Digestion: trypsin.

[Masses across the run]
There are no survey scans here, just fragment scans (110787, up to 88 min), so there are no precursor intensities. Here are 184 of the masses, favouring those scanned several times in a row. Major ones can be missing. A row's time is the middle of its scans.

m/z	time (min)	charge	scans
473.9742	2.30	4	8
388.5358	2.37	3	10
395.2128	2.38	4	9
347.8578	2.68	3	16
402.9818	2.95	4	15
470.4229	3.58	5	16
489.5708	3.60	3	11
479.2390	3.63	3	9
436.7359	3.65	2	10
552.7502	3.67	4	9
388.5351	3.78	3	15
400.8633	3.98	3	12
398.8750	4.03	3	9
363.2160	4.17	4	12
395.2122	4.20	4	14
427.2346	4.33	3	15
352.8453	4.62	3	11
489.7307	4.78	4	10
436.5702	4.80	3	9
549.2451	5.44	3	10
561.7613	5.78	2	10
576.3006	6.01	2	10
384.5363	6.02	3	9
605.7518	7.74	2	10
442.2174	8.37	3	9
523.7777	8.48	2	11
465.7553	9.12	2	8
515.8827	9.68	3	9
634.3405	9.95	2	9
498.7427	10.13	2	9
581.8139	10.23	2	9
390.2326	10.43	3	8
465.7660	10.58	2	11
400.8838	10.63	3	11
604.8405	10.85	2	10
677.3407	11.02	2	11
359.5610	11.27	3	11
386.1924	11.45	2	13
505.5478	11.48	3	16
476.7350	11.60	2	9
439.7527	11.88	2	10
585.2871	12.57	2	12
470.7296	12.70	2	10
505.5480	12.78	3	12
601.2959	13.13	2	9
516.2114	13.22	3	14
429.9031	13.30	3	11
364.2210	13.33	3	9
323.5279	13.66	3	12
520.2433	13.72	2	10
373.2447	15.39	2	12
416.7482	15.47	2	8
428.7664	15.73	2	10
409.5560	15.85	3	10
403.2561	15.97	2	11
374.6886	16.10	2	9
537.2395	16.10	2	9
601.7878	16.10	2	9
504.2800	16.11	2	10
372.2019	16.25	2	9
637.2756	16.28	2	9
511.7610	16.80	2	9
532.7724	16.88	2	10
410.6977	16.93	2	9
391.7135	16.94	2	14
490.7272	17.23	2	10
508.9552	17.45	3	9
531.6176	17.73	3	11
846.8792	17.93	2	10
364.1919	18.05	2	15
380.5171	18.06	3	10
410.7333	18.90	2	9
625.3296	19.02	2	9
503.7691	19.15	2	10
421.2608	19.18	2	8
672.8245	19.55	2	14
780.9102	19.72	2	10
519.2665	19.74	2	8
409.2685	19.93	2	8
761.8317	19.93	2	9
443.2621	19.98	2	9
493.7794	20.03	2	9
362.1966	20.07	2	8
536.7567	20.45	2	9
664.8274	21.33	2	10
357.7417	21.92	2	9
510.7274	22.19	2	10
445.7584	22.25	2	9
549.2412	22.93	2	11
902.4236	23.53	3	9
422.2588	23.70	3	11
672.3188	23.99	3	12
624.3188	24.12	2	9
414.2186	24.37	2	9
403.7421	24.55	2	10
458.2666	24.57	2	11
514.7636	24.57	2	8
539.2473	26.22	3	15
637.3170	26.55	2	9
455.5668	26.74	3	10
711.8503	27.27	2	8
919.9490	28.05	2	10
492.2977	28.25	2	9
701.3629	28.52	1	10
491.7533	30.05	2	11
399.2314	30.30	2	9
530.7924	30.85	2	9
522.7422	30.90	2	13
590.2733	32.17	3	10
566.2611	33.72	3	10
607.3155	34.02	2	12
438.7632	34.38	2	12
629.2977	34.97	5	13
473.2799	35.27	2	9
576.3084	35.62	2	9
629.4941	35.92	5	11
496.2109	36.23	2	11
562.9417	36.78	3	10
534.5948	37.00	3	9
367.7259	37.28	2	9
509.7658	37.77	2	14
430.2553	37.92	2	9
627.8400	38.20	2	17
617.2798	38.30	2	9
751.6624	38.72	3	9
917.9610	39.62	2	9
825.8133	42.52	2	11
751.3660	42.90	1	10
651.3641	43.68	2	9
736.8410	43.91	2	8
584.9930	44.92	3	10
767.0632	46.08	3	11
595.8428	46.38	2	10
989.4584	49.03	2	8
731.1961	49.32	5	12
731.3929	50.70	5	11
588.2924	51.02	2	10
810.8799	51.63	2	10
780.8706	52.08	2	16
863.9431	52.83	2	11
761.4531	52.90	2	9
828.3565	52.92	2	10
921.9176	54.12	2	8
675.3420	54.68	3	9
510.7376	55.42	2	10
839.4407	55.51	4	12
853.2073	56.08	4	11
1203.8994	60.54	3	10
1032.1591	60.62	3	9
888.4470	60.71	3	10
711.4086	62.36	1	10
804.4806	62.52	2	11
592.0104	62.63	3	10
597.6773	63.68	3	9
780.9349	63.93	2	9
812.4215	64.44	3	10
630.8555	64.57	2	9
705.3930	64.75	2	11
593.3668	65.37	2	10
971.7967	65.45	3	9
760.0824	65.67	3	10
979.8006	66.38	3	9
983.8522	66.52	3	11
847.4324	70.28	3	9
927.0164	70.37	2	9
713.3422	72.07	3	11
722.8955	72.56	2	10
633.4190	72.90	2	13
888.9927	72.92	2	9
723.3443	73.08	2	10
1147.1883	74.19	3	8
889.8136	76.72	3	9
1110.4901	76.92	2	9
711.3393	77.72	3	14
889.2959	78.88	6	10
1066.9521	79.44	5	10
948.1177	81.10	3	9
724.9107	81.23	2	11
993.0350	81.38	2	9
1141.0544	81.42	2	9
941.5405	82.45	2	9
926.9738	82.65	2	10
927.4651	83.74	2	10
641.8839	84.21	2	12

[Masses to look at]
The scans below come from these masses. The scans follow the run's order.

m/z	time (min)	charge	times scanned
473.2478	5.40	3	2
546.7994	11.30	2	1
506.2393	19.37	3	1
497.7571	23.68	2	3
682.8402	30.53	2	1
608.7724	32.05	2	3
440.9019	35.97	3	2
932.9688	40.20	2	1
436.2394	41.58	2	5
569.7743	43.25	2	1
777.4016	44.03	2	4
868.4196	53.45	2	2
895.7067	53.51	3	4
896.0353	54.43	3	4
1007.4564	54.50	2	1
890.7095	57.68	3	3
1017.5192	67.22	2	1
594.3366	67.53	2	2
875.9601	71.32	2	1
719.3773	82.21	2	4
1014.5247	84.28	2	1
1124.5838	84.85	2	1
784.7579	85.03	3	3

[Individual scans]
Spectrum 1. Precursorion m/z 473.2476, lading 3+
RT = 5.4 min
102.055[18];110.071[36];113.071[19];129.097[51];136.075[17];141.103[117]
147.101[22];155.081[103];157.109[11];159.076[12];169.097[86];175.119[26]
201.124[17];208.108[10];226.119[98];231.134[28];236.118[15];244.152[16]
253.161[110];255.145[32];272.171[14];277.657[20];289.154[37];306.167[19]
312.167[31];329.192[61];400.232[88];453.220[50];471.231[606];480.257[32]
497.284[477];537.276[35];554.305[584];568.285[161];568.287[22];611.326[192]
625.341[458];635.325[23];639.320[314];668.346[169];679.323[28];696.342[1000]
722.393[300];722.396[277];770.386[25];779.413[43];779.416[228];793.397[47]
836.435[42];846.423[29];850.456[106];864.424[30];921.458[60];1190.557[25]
Fragment matches: y1 (175.119); y2 (272.171); y3 (329.192); y4 (400.232); y5 (497.284); y6 (554.305); y6²⁺ (277.657); y7 (625.341); y8 (722.393); y9 (779.416); y10 (850.456); b5 (471.231); b5²⁺ (236.118); b6 (568.285); b7 (639.320); b8 (696.342); b9 (793.397); b10 (864.424); b11 (921.458); y1-H2O (157.109); y2-NH3 (255.145); y3-NH3 (312.167); y5-NH3 (480.257); y6-NH3 (537.276); b5-H2O (453.220); b8-NH3 (679.323); b10-H2O (846.423); a7 (611.326); a8 (668.346); a10 (836.435); int PA-CO (141.103); int GP (155.081); int PA (169.097); int AGP (226.119); imm(E) (102.055)
Sequence: RGEAGPAGPAGPAGPR - high, 99%

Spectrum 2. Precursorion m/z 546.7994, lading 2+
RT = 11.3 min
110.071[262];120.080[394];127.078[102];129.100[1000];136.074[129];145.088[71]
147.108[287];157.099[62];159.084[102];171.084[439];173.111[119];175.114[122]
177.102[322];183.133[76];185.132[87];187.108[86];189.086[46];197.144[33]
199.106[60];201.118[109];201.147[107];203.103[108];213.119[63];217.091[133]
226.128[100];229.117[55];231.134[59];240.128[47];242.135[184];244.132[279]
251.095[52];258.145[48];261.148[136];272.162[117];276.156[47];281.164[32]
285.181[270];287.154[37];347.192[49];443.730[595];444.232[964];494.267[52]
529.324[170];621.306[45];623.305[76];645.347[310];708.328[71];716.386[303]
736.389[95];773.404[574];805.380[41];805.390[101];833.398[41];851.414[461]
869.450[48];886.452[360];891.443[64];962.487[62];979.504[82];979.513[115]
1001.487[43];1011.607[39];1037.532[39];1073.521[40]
Fragment matches: y2 (276.156); y3 (347.192); y4 (494.267); y5 (623.305); y6 (736.389); y7 (851.414); y8 (979.513); y2-H2O (258.145); y7-H2O (833.398); y8-NH3 (962.487); imm(F) (120.080)
Sequence: LKDIEFAEK - fairly high, 90%

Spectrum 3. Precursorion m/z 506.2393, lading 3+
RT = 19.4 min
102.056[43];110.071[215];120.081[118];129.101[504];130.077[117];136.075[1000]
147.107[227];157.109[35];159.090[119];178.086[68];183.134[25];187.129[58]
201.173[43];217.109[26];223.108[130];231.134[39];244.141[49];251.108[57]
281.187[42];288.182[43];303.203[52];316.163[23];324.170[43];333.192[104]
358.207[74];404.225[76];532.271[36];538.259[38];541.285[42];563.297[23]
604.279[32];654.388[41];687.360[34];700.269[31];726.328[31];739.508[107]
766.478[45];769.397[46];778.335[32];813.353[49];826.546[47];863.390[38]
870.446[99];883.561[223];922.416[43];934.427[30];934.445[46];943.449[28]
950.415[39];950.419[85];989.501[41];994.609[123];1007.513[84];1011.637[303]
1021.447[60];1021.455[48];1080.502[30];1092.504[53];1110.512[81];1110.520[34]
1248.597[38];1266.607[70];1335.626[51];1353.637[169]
Fragment matches: y2 (333.192); y3 (404.225); y4 (541.285); y6 (769.397); y7 (870.446); y8 (1007.513); y9 (1110.512); y11 (1266.607); y12 (1353.637); y1-H2O (129.101); y2-NH3 (316.163); y8-H2O (989.501); y9-H2O (1092.504); y11-H2O (1248.597); y12-H2O (1335.626); a2 (223.108); imm(H) (110.071); imm(Y) (136.075); imm(W) (159.090)
Sequence: YSGVCHTDLHAWK - high, 99%
Probable second peptide in the scan: KGSPLLIGVK, charge 2, m/z 506.33; its peaks: y3 (303.203); y7 (739.508); b8 (766.478); y9 (883.561)

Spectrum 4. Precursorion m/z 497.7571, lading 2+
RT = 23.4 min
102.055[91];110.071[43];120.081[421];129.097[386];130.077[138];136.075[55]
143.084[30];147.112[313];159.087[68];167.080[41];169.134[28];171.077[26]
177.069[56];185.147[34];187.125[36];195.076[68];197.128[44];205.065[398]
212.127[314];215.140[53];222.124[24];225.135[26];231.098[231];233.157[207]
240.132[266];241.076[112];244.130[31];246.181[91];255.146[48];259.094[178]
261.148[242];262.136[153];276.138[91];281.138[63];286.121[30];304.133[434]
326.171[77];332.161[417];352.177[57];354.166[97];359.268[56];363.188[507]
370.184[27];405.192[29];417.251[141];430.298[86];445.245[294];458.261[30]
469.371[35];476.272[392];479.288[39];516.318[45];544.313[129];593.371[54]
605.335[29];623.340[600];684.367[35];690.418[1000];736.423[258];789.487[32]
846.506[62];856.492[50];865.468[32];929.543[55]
Fragment matches: y1 (147.112); y2 (262.136); y3 (363.188); y4 (476.272); y5 (623.340); y6 (736.423); y7 (865.468); b2 (259.094); y2-H2O (244.130); y4-H2O (458.261); y5-H2O (605.335); b3-H2O (354.166); a1 (102.055); a2 (231.098); imm(F) (120.081)
Sequence: EEIFITDK - high, 99%

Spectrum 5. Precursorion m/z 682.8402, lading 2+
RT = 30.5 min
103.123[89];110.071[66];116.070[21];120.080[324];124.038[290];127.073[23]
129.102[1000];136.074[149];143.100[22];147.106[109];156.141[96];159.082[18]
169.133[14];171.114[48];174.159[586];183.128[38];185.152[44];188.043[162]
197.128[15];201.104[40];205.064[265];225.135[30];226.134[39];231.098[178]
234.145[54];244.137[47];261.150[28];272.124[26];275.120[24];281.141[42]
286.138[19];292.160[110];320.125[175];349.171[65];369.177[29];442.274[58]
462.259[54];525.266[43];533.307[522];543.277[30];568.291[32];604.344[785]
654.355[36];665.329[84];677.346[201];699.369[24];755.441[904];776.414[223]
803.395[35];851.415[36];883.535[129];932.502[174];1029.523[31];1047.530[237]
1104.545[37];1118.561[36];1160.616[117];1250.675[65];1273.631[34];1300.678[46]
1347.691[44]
Fragment matches: y2 (234.145); y3 (349.171); y4 (462.259); y6 (677.346); y7 (776.414); y9 (932.502); y10 (1047.530); y11 (1160.616); b2 (205.064); y1-H2O (129.102); y10-H2O (1029.523); b4-CH4SO (369.177); b6-CH4SO (525.266)
Sequence: GM(ox)IDGVVSQLDSK - high, 99%

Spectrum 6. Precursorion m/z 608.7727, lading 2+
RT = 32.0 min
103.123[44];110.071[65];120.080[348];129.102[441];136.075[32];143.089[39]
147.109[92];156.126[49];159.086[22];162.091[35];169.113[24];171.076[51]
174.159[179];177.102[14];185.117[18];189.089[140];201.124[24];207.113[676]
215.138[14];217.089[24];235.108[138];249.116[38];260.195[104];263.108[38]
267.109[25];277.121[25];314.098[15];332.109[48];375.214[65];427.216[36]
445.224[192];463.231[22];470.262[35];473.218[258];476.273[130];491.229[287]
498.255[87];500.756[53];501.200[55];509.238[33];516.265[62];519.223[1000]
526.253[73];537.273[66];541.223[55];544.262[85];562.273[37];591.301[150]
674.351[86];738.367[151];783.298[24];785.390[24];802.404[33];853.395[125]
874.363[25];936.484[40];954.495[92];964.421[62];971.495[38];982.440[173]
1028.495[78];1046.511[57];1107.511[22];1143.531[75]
Fragment matches: y2 (260.195); y4 (476.273); y5 (591.301); y6 (738.367); y7 (853.395); y8 (982.440); b2 (235.108); y1-H2O (129.102); y8-H2O (964.421); a2 (207.113); int N(deam)TD-H2O (314.098); int N(deam)TD (332.109); imm(F) (120.080)
Sequence: SFEDFN(deam)TDLK - high, 99%

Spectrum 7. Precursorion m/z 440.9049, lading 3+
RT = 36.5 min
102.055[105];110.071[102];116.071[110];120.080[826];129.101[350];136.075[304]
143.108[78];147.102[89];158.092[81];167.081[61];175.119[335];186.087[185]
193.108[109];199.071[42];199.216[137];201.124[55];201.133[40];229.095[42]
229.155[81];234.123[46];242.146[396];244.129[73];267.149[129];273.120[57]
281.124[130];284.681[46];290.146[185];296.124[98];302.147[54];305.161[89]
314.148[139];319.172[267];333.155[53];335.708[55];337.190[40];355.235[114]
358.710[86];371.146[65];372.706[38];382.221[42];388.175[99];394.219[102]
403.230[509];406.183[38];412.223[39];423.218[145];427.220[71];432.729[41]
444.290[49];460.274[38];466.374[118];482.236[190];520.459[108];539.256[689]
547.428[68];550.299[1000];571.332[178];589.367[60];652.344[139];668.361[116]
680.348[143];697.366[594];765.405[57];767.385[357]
Fragment matches: y1 (175.119); y3 (319.172); y4 (482.236); y5 (539.256); y6 (652.344); b2 (242.146); b3 (355.235); b6 (668.361); y1-NH3 (158.092); y3-NH3 (302.147); int IPSE (427.220); imm(E) (102.055); imm(Y) (136.075)
Sequence: LQIPSELGYGSR via the M+1 peak - high, 99%

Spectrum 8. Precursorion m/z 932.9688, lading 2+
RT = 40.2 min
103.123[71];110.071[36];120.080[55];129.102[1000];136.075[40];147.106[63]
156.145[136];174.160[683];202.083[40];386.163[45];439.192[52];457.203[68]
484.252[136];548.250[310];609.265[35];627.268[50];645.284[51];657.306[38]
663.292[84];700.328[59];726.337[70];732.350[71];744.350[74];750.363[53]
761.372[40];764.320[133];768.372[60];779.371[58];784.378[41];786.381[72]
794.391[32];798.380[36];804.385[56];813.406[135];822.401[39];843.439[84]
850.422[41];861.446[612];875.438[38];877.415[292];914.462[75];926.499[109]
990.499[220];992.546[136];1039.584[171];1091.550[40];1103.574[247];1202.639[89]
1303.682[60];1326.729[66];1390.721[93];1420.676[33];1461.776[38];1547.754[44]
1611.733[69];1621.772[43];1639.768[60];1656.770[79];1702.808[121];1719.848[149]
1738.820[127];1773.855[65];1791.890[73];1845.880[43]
Fragment matches: y4 (548.250); y6 (764.320); y7 (877.415); y8 (990.499); y9 (1103.574); y11 (1303.682); y12 (1390.721); y13 (1461.776); b2 (202.083); b7 (663.292); b9 (875.438); b12 (1202.639); y4-CH4SO (484.252); y6-CH4SO (700.328); y7-CH4SO (813.406); y12-CH4SO (1326.729); b4-H2O (386.163); b5-H2O (457.203); b7-H2O (645.284); b8-H2O (744.350)
Sequence: SNTTASTVLIITDPM(ox)ER - high, 99%

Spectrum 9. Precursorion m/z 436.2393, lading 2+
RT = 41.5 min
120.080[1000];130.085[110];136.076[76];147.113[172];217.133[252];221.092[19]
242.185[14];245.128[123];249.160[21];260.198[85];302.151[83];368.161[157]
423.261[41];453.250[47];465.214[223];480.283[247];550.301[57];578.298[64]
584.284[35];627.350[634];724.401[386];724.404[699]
Fragment matches: y1 (147.113); y2 (260.198); y3 (423.261); y4 (480.283); y5 (627.350); y6 (724.404); b2 (245.128); y1-NH3 (130.085); y2-H2O (242.185); a2 (217.133); int GY (221.092); int PFG (302.151); int FGY (368.161); int PFGY (465.214); int PFGYI (578.298); imm(F) (120.080); imm(Y) (136.076)
Sequence: FPFGYIK - high, 99%

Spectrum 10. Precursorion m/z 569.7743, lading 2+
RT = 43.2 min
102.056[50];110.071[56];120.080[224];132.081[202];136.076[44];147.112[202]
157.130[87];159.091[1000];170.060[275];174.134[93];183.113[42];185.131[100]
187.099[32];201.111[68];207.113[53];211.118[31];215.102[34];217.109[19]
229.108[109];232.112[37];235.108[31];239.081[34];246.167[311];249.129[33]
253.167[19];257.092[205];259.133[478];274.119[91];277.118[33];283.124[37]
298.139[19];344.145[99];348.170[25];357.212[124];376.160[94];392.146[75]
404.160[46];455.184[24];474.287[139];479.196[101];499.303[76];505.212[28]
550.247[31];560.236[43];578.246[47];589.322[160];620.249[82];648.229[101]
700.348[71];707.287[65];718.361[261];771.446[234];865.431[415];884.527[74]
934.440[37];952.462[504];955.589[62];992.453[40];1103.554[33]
Fragment matches: y1 (147.112); y4 (474.287); y5 (589.322); y6 (718.361); y7 (865.431); y8 (952.462); b2 (274.119); b8 (992.453); y3-H2O (357.212); y6-H2O (700.348); y8-H2O (934.440); int SF-CO (207.113); int DV (215.102); int SF (235.108); int FE (277.118); int EDV (344.145); int FED (392.146); imm(E) (102.056); imm(F) (120.080); imm(W) (159.091)
Sequence: WSFEDVEVK - high, 99%

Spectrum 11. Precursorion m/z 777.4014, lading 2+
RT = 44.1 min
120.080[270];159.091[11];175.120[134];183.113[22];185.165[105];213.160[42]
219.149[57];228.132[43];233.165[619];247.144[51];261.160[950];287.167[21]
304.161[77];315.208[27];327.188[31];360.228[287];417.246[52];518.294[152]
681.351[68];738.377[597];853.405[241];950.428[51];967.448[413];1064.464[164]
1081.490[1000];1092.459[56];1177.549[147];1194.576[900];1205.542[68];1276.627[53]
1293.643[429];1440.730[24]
Fragment matches: y1 (175.120); y2 (304.161); y3 (417.246); y4 (518.294); y5 (681.351); y6 (738.377); y7 (853.405); y8 (967.448); y9 (1081.490); y10 (1194.576); y11 (1293.643); b2 (261.160); b3 (360.228); y8-NH3 (950.428); y9-NH3 (1064.464); y10-NH3 (1177.549); y11-NH3 (1276.627); a2 (233.165); int VL-CO (185.165); int VL (213.160); int FV-CO (219.149); int LN (228.132); int FV (247.144); imm(F) (120.080)
Sequence: LFVLNNDGYTIER - high, 99%

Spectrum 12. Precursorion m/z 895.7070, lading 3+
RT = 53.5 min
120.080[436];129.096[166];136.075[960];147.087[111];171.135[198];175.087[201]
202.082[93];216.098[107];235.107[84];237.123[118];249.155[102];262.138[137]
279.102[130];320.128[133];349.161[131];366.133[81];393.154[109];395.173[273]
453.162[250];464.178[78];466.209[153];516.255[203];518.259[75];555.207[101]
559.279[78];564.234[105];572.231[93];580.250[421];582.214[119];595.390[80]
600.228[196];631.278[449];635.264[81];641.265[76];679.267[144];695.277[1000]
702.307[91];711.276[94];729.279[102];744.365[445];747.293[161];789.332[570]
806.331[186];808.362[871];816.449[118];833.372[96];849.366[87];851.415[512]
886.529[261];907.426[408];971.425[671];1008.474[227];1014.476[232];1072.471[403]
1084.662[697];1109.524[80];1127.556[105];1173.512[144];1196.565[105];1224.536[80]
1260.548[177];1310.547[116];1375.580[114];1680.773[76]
Fragment matches: y4 (466.209); y5 (580.250); y6 (695.277); y7 (808.362); y8 (971.425); y9 (1072.471); y10 (1173.512); y11 (1260.548); y12 (1375.580); b4 (453.162); b5 (600.228); b6 (747.293); y5-CH4SO (516.255); y6-CH4SO (631.278); y7-CH4SO (744.365); y8-CH4SO (907.426); y9-CH4SO (1008.474); y10-CH4SO (1109.524); b3-H2O (320.128); b5-H2O (582.214); a5 (572.231); int SN (202.082); int SQ (216.098); int FS (235.107); int SNFD (464.178); imm(F) (120.080); imm(Y) (136.075)
Sequence: SSYDFFSQSNFDSTTYLDNGM(ox)SR - high, 99%

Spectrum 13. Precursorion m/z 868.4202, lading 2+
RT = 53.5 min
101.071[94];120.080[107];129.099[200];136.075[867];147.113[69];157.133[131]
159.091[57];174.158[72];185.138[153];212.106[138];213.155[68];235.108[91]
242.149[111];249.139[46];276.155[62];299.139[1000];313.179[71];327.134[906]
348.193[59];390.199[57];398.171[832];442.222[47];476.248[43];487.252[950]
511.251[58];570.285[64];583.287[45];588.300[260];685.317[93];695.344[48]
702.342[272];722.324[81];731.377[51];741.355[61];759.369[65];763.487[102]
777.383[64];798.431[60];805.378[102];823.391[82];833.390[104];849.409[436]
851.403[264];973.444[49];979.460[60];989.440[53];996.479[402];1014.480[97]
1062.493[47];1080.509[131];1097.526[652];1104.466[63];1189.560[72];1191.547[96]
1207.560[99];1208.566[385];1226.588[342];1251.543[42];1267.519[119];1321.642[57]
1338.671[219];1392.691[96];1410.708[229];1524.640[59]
Fragment matches: y1 (147.113); y2 (276.155); y3 (390.199); y4 (487.252); y5 (588.300); y6 (702.342); y7 (849.409); y8 (996.479); y9 (1097.526); y11 (1338.671); b2 (327.134); b3 (398.171); b4 (511.251); y5-H2O (570.285); y6-NH3 (685.317); y8-NH3 (979.460); y9-NH3 (1080.509); y10-NH3 (1208.566); y11-NH3 (1321.642); y12-NH3 (1392.691); a2 (299.139); int YA (235.108); int LQ (242.149); int YAL (348.193); int YALQ (476.248); imm(Q) (101.071); imm(F) (120.080); imm(Y) (136.075)
Sequence: YYALQTFFNTPNEK - high, 99%

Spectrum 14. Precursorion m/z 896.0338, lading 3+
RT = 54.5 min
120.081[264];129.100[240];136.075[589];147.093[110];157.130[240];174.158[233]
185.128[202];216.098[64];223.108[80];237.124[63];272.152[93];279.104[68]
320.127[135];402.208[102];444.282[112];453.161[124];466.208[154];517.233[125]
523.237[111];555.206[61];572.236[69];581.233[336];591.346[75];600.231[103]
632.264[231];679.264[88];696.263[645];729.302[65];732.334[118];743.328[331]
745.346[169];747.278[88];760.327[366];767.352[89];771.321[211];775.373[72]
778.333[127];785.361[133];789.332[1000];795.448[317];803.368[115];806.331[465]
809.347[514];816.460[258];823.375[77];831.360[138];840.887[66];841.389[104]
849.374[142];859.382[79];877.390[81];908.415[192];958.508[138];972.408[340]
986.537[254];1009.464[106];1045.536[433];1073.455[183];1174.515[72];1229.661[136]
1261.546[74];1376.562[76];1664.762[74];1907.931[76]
Against scan 12, the neutral mass is about 0.98 Da heavier. The peaks in common include that scan's b4, b5 and y4. Moved by the same mass: that scan's y5 to 581.233, y6 to 696.263, y7 to 809.347, y8 to 972.408, y9 to 1073.455.
Fragment matches: y4 (466.208); y5 (581.233); y6 (696.263); y7 (809.347); y8 (972.408); y9 (1073.455); y10 (1174.515); y11 (1261.546); y12 (1376.562); b4 (453.161); b5 (600.231); y4-CH4SO (402.208); y5-CH4SO (517.233); y6-CH4SO (632.264); y7-CH4SO (745.346); y8-CH4SO (908.415); y9-CH4SO (1009.464); b3-H2O (320.127); a5 (572.236); imm(F) (120.081); imm(Y) (136.075)
Sequence: SSYDFFSQSNFDSTTYLDN(deam)GM(ox)SR - high, 99%

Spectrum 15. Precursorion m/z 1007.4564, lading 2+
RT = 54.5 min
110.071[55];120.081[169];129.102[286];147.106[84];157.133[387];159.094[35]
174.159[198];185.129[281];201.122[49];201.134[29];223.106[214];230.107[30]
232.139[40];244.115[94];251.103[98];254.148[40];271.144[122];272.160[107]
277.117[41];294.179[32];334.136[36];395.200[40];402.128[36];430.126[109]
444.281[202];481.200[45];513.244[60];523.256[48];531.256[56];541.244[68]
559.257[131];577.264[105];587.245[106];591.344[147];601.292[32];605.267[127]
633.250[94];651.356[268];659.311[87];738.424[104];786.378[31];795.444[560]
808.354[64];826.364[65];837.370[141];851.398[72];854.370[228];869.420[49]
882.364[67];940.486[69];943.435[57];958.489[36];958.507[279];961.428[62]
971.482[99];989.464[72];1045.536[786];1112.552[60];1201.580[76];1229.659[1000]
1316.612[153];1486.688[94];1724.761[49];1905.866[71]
Fragment matches: y2 (232.139); y3 (395.200); y5 (659.311); y10 (1201.580); y10²⁺ (601.292); y11 (1316.612); y13 (1486.688); b2 (251.103); y4-NH3 (541.244); a2 (223.106); imm(F) (120.081)
Sequence: SYFEGLDNDTVLTYYGR via the M+1 peak - low, 45%; or something else - low, 55%

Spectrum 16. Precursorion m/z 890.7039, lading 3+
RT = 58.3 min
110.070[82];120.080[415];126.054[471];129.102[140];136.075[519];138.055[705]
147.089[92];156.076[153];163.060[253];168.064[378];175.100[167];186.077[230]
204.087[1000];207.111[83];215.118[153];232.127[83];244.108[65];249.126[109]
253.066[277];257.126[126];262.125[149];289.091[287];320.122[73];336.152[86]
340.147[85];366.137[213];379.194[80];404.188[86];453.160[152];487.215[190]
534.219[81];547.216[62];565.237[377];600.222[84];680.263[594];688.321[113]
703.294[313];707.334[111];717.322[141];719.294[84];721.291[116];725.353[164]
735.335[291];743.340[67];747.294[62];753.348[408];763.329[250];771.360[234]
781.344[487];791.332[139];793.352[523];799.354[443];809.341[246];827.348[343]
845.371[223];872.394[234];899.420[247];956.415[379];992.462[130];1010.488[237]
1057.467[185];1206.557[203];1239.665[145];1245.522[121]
Relative to scan 14, this peptide measures about 15.99 Da lighter. The peaks in common include that scan's b4 and b5. Shifted by that mass: that scan's y5 to 565.237, y6 to 680.263, y7 to 793.352, y8 to 956.415, y9 to 1057.467.
Fragment matches: y5 (565.237); y6 (680.263); y7 (793.352); y8 (956.415); y9 (1057.467); y11 (1245.522); b4 (453.160); b5 (600.222); b6 (747.294); y5-H2O (547.216); b3-H2O (320.122); imm(F) (120.080); imm(Y) (136.075)
Sequence: SSYDFFSQSNFDSTTYLDN(deam)GMSR - medium, 80%; or something else - very low, 20%

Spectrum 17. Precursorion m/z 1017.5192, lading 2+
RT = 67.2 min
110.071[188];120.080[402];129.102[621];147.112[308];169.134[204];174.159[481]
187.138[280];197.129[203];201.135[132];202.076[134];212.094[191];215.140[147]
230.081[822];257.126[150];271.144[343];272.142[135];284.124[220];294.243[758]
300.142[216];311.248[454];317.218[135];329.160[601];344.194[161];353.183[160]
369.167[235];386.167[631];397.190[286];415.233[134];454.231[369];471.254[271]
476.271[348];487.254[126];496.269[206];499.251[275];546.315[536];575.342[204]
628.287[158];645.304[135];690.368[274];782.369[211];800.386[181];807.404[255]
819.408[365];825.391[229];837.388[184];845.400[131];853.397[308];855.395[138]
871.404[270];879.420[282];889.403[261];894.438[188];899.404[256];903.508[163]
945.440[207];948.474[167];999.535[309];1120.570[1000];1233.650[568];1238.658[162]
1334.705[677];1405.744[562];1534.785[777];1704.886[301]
Fragment matches: y1 (147.112); y4 (476.271); y5 (575.342); y6 (690.368); y7 (819.408); y10 (1120.570); y11 (1233.650); y12 (1334.705); y13 (1405.744); y14 (1534.785); y16 (1704.886); b2 (230.081); b4 (386.167); b5 (499.251); b6 (628.287); b8 (800.386); y1-H2O (129.102); b8-H2O (782.369); a5 (471.254)
Sequence: NDVGIEATLTSIEDVTVEK via the M+1 peak - high, 99%

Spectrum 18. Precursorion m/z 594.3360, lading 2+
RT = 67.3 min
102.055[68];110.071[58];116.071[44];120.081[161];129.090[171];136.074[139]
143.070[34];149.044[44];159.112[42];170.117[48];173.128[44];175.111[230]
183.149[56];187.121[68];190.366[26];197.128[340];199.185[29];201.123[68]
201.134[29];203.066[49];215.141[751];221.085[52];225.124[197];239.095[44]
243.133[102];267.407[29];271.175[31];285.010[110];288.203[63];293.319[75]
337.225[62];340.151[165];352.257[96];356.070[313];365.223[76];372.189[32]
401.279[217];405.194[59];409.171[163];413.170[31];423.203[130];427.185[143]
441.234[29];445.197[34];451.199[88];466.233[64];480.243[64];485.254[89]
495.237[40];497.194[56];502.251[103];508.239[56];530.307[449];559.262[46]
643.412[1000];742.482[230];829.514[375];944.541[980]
Fragment matches: y2 (288.203); y5 (643.412); y6 (742.482); y7 (829.514); y8 (944.541); b2 (243.133); b4 (445.197); y2-NH3 (271.175); b2-H2O (225.124); b3-H2O (340.151); b4-H2O (427.185); a1 (102.055); a2 (215.141); int DS (203.066)
Sequence: EIDSVLELLR via the M+1 peak - high, 99%

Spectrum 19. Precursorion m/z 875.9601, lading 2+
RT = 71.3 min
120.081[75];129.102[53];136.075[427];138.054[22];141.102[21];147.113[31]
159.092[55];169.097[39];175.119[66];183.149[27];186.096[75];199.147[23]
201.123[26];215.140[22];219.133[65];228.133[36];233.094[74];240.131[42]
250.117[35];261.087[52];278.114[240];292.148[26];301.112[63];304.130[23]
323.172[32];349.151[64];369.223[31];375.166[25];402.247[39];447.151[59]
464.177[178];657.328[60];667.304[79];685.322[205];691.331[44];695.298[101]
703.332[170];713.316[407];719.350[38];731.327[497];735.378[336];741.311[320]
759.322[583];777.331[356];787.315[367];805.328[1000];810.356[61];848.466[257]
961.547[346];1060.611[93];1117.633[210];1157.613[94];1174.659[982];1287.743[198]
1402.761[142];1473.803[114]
Fragment matches: y1 (175.119); y3 (402.247); y6 (735.378); y7 (848.466); y8 (961.547); y9 (1060.611); y10 (1117.633); y11 (1174.659); y12 (1287.743); y13 (1402.761); y14 (1473.803); b2 (278.114); b3 (349.151); b4 (464.177); b2-NH3 (261.087); b4-NH3 (447.151); a2 (250.117); int NL (228.133); int NAD (301.112); imm(F) (120.081); imm(Y) (136.075)
Sequence: YNADIGGVILGFENLR - high, 99%

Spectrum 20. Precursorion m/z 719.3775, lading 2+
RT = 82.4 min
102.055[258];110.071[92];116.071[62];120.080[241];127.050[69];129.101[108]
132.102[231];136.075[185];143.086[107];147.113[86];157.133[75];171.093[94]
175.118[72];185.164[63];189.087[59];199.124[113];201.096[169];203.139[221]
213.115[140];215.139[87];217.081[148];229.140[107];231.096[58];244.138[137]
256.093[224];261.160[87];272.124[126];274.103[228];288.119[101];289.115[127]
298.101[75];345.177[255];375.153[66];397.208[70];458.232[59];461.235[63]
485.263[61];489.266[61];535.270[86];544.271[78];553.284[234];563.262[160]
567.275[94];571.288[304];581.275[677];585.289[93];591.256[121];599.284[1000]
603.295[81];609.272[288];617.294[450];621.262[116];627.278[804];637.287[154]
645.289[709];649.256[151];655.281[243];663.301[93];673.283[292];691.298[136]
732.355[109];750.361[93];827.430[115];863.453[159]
Fragment matches: y1 (132.102); y2 (203.139); b2 (189.087); b6 (603.295); b7 (750.361); b8 (863.453); y5-H2O (458.232); b3-H2O (272.124); b6-H2O (585.289); b7-H2O (732.355); imm(E) (102.055); imm(F) (120.080)
Sequence: TSTIEAFLVGSEAL - fairly high, 90%

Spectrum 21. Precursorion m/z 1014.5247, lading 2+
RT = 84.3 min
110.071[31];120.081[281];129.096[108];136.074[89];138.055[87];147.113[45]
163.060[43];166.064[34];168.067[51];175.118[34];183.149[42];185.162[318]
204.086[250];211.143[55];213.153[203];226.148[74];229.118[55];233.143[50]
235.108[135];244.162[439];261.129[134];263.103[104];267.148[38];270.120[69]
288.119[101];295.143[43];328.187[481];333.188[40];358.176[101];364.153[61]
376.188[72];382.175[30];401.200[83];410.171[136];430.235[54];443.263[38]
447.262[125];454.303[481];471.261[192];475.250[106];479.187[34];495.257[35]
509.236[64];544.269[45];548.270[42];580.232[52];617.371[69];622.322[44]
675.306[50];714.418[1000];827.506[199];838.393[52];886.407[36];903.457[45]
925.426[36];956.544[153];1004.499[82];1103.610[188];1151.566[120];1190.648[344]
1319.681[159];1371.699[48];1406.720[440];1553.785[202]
Fragment matches: y1 (147.113); y2 (244.162); y4 (454.303); y5 (617.371); y6 (714.418); y7 (827.506); y8 (956.544); y9 (1103.610); y10 (1190.648); y11 (1319.681); y12 (1406.720); y13 (1553.785); b3 (328.187); b4 (475.250); b5 (622.322); b7 (838.393); b8 (925.426); a2 (185.162); a4 (447.262); int IP-CO (183.149); int IP (211.143); int ID (229.118); int FS (235.108); int DF (263.103); int FF-CO (267.148); int FF (295.143); int PYP (358.176); int IDF (376.188); int FFS (382.175); int DFF (410.171); int IPYP (471.261); imm(F) (120.081); imm(Y) (136.074)
Sequence: VIDFFSESFEIPYPLPK - high, 99%

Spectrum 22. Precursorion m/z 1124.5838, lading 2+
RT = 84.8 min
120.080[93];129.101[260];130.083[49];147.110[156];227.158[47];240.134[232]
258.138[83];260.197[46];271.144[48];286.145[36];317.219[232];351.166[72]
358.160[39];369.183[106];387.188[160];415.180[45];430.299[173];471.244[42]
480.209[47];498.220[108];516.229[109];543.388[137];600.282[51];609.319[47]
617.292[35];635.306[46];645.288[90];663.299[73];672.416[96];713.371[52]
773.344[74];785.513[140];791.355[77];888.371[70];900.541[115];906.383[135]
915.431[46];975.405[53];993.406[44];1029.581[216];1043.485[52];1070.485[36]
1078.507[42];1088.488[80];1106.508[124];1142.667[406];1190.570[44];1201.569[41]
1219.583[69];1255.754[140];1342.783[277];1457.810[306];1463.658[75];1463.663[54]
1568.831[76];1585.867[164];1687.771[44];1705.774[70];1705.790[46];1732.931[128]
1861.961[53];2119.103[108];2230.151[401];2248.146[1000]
Fragment matches: y1 (147.110); y2 (260.197); y3 (317.219); y4 (430.299); y5 (543.388); y7 (785.513); y8 (900.541); y9 (1029.581); y10 (1142.667); y11 (1255.754); y12 (1342.783); y13 (1457.810); y14 (1585.867); y15 (1732.931); y16 (1861.961); y18 (2119.103); b3 (387.188); b4 (516.229); b5 (663.299); b6 (791.355); b7 (906.383); b8 (993.406); b9 (1106.508); b10 (1219.583); b12 (1463.658); b14 (1705.774); y1-H2O (129.101); y14-NH3 (1568.831); b2-H2O (240.134); b4-H2O (498.220); b5-H2O (645.288); b6-H2O (773.344); b7-H2O (888.371); b8-H2O (975.405); b9-H2O (1088.488); b10-H2O (1201.569); b14-H2O (1687.771); a5 (635.306); a9 (1078.507); precursor (2248.146); int LED (358.160); int ILED (471.244); imm(F) (120.080)
Sequence: EKEEFQDSILEDLELLGIK - high, 99%

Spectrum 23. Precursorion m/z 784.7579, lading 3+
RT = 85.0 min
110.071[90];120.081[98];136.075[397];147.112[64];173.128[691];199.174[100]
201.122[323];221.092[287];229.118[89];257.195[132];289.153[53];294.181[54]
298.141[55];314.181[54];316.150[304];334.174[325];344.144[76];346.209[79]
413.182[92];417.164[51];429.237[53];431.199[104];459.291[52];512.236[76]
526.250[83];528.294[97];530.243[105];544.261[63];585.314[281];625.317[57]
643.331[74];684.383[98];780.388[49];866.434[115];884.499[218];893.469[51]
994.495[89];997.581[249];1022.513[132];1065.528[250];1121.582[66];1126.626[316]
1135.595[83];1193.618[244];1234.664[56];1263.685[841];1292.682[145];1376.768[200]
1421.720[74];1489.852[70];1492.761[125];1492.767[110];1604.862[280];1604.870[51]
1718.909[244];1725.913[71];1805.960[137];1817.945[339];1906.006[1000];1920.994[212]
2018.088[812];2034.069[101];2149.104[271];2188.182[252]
Fragment matches: y1 (147.112); y2 (294.181); y4 (528.294); y5 (585.314); y6 (684.383); y8 (884.499); y9 (997.581); y10 (1126.626); y11 (1263.685); y12 (1376.768); y13 (1489.852); y14 (1604.870); y17 (1906.006); b2 (221.092); b3 (334.174); int LS-CO (173.128); int LS (201.122); int DL (229.118); int DDL (344.144); int SVDD (417.164); imm(H) (110.071); imm(F) (120.081); imm(Y) (136.075)
Sequence: YGILSVDDLIHEIVTVGPHFK - high, 99%

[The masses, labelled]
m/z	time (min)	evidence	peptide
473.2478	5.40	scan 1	RGEAGPAGPAGPAGPR
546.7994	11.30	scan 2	LKDIEFAEK
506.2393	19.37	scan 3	YSGVCHTDLHAWK
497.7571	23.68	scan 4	EEIFITDK
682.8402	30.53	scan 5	GM(ox)IDGVVSQLDSK
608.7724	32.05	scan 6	SFEDFN(deam)TDLK
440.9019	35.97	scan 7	LQIPSELGYGSR via the M+1 peak
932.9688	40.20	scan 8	SNTTASTVLIITDPM(ox)ER
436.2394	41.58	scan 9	FPFGYIK
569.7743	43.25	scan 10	WSFEDVEVK
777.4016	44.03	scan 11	LFVLNNDGYTIER
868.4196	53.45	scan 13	YYALQTFFNTPNEK
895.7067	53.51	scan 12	SSYDFFSQSNFDSTTYLDNGM(ox)SR
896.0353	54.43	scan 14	SSYDFFSQSNFDSTTYLDN(deam)GM(ox)SR
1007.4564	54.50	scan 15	SYFEGLDNDTVLTYYGR via the M+1 peak (only a guess)
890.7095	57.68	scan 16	SSYDFFSQSNFDSTTYLDN(deam)GMSR (uncertain)
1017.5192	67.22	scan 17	NDVGIEATLTSIEDVTVEK via the M+1 peak
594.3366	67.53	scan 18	EIDSVLELLR via the M+1 peak
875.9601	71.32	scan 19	YNADIGGVILGFENLR
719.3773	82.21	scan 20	TSTIEAFLVGSEAL
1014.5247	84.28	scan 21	VIDFFSESFEIPYPLPK
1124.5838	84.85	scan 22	EKEEFQDSILEDLELLGIK
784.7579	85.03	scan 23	YGILSVDDLIHEIVTVGPHFK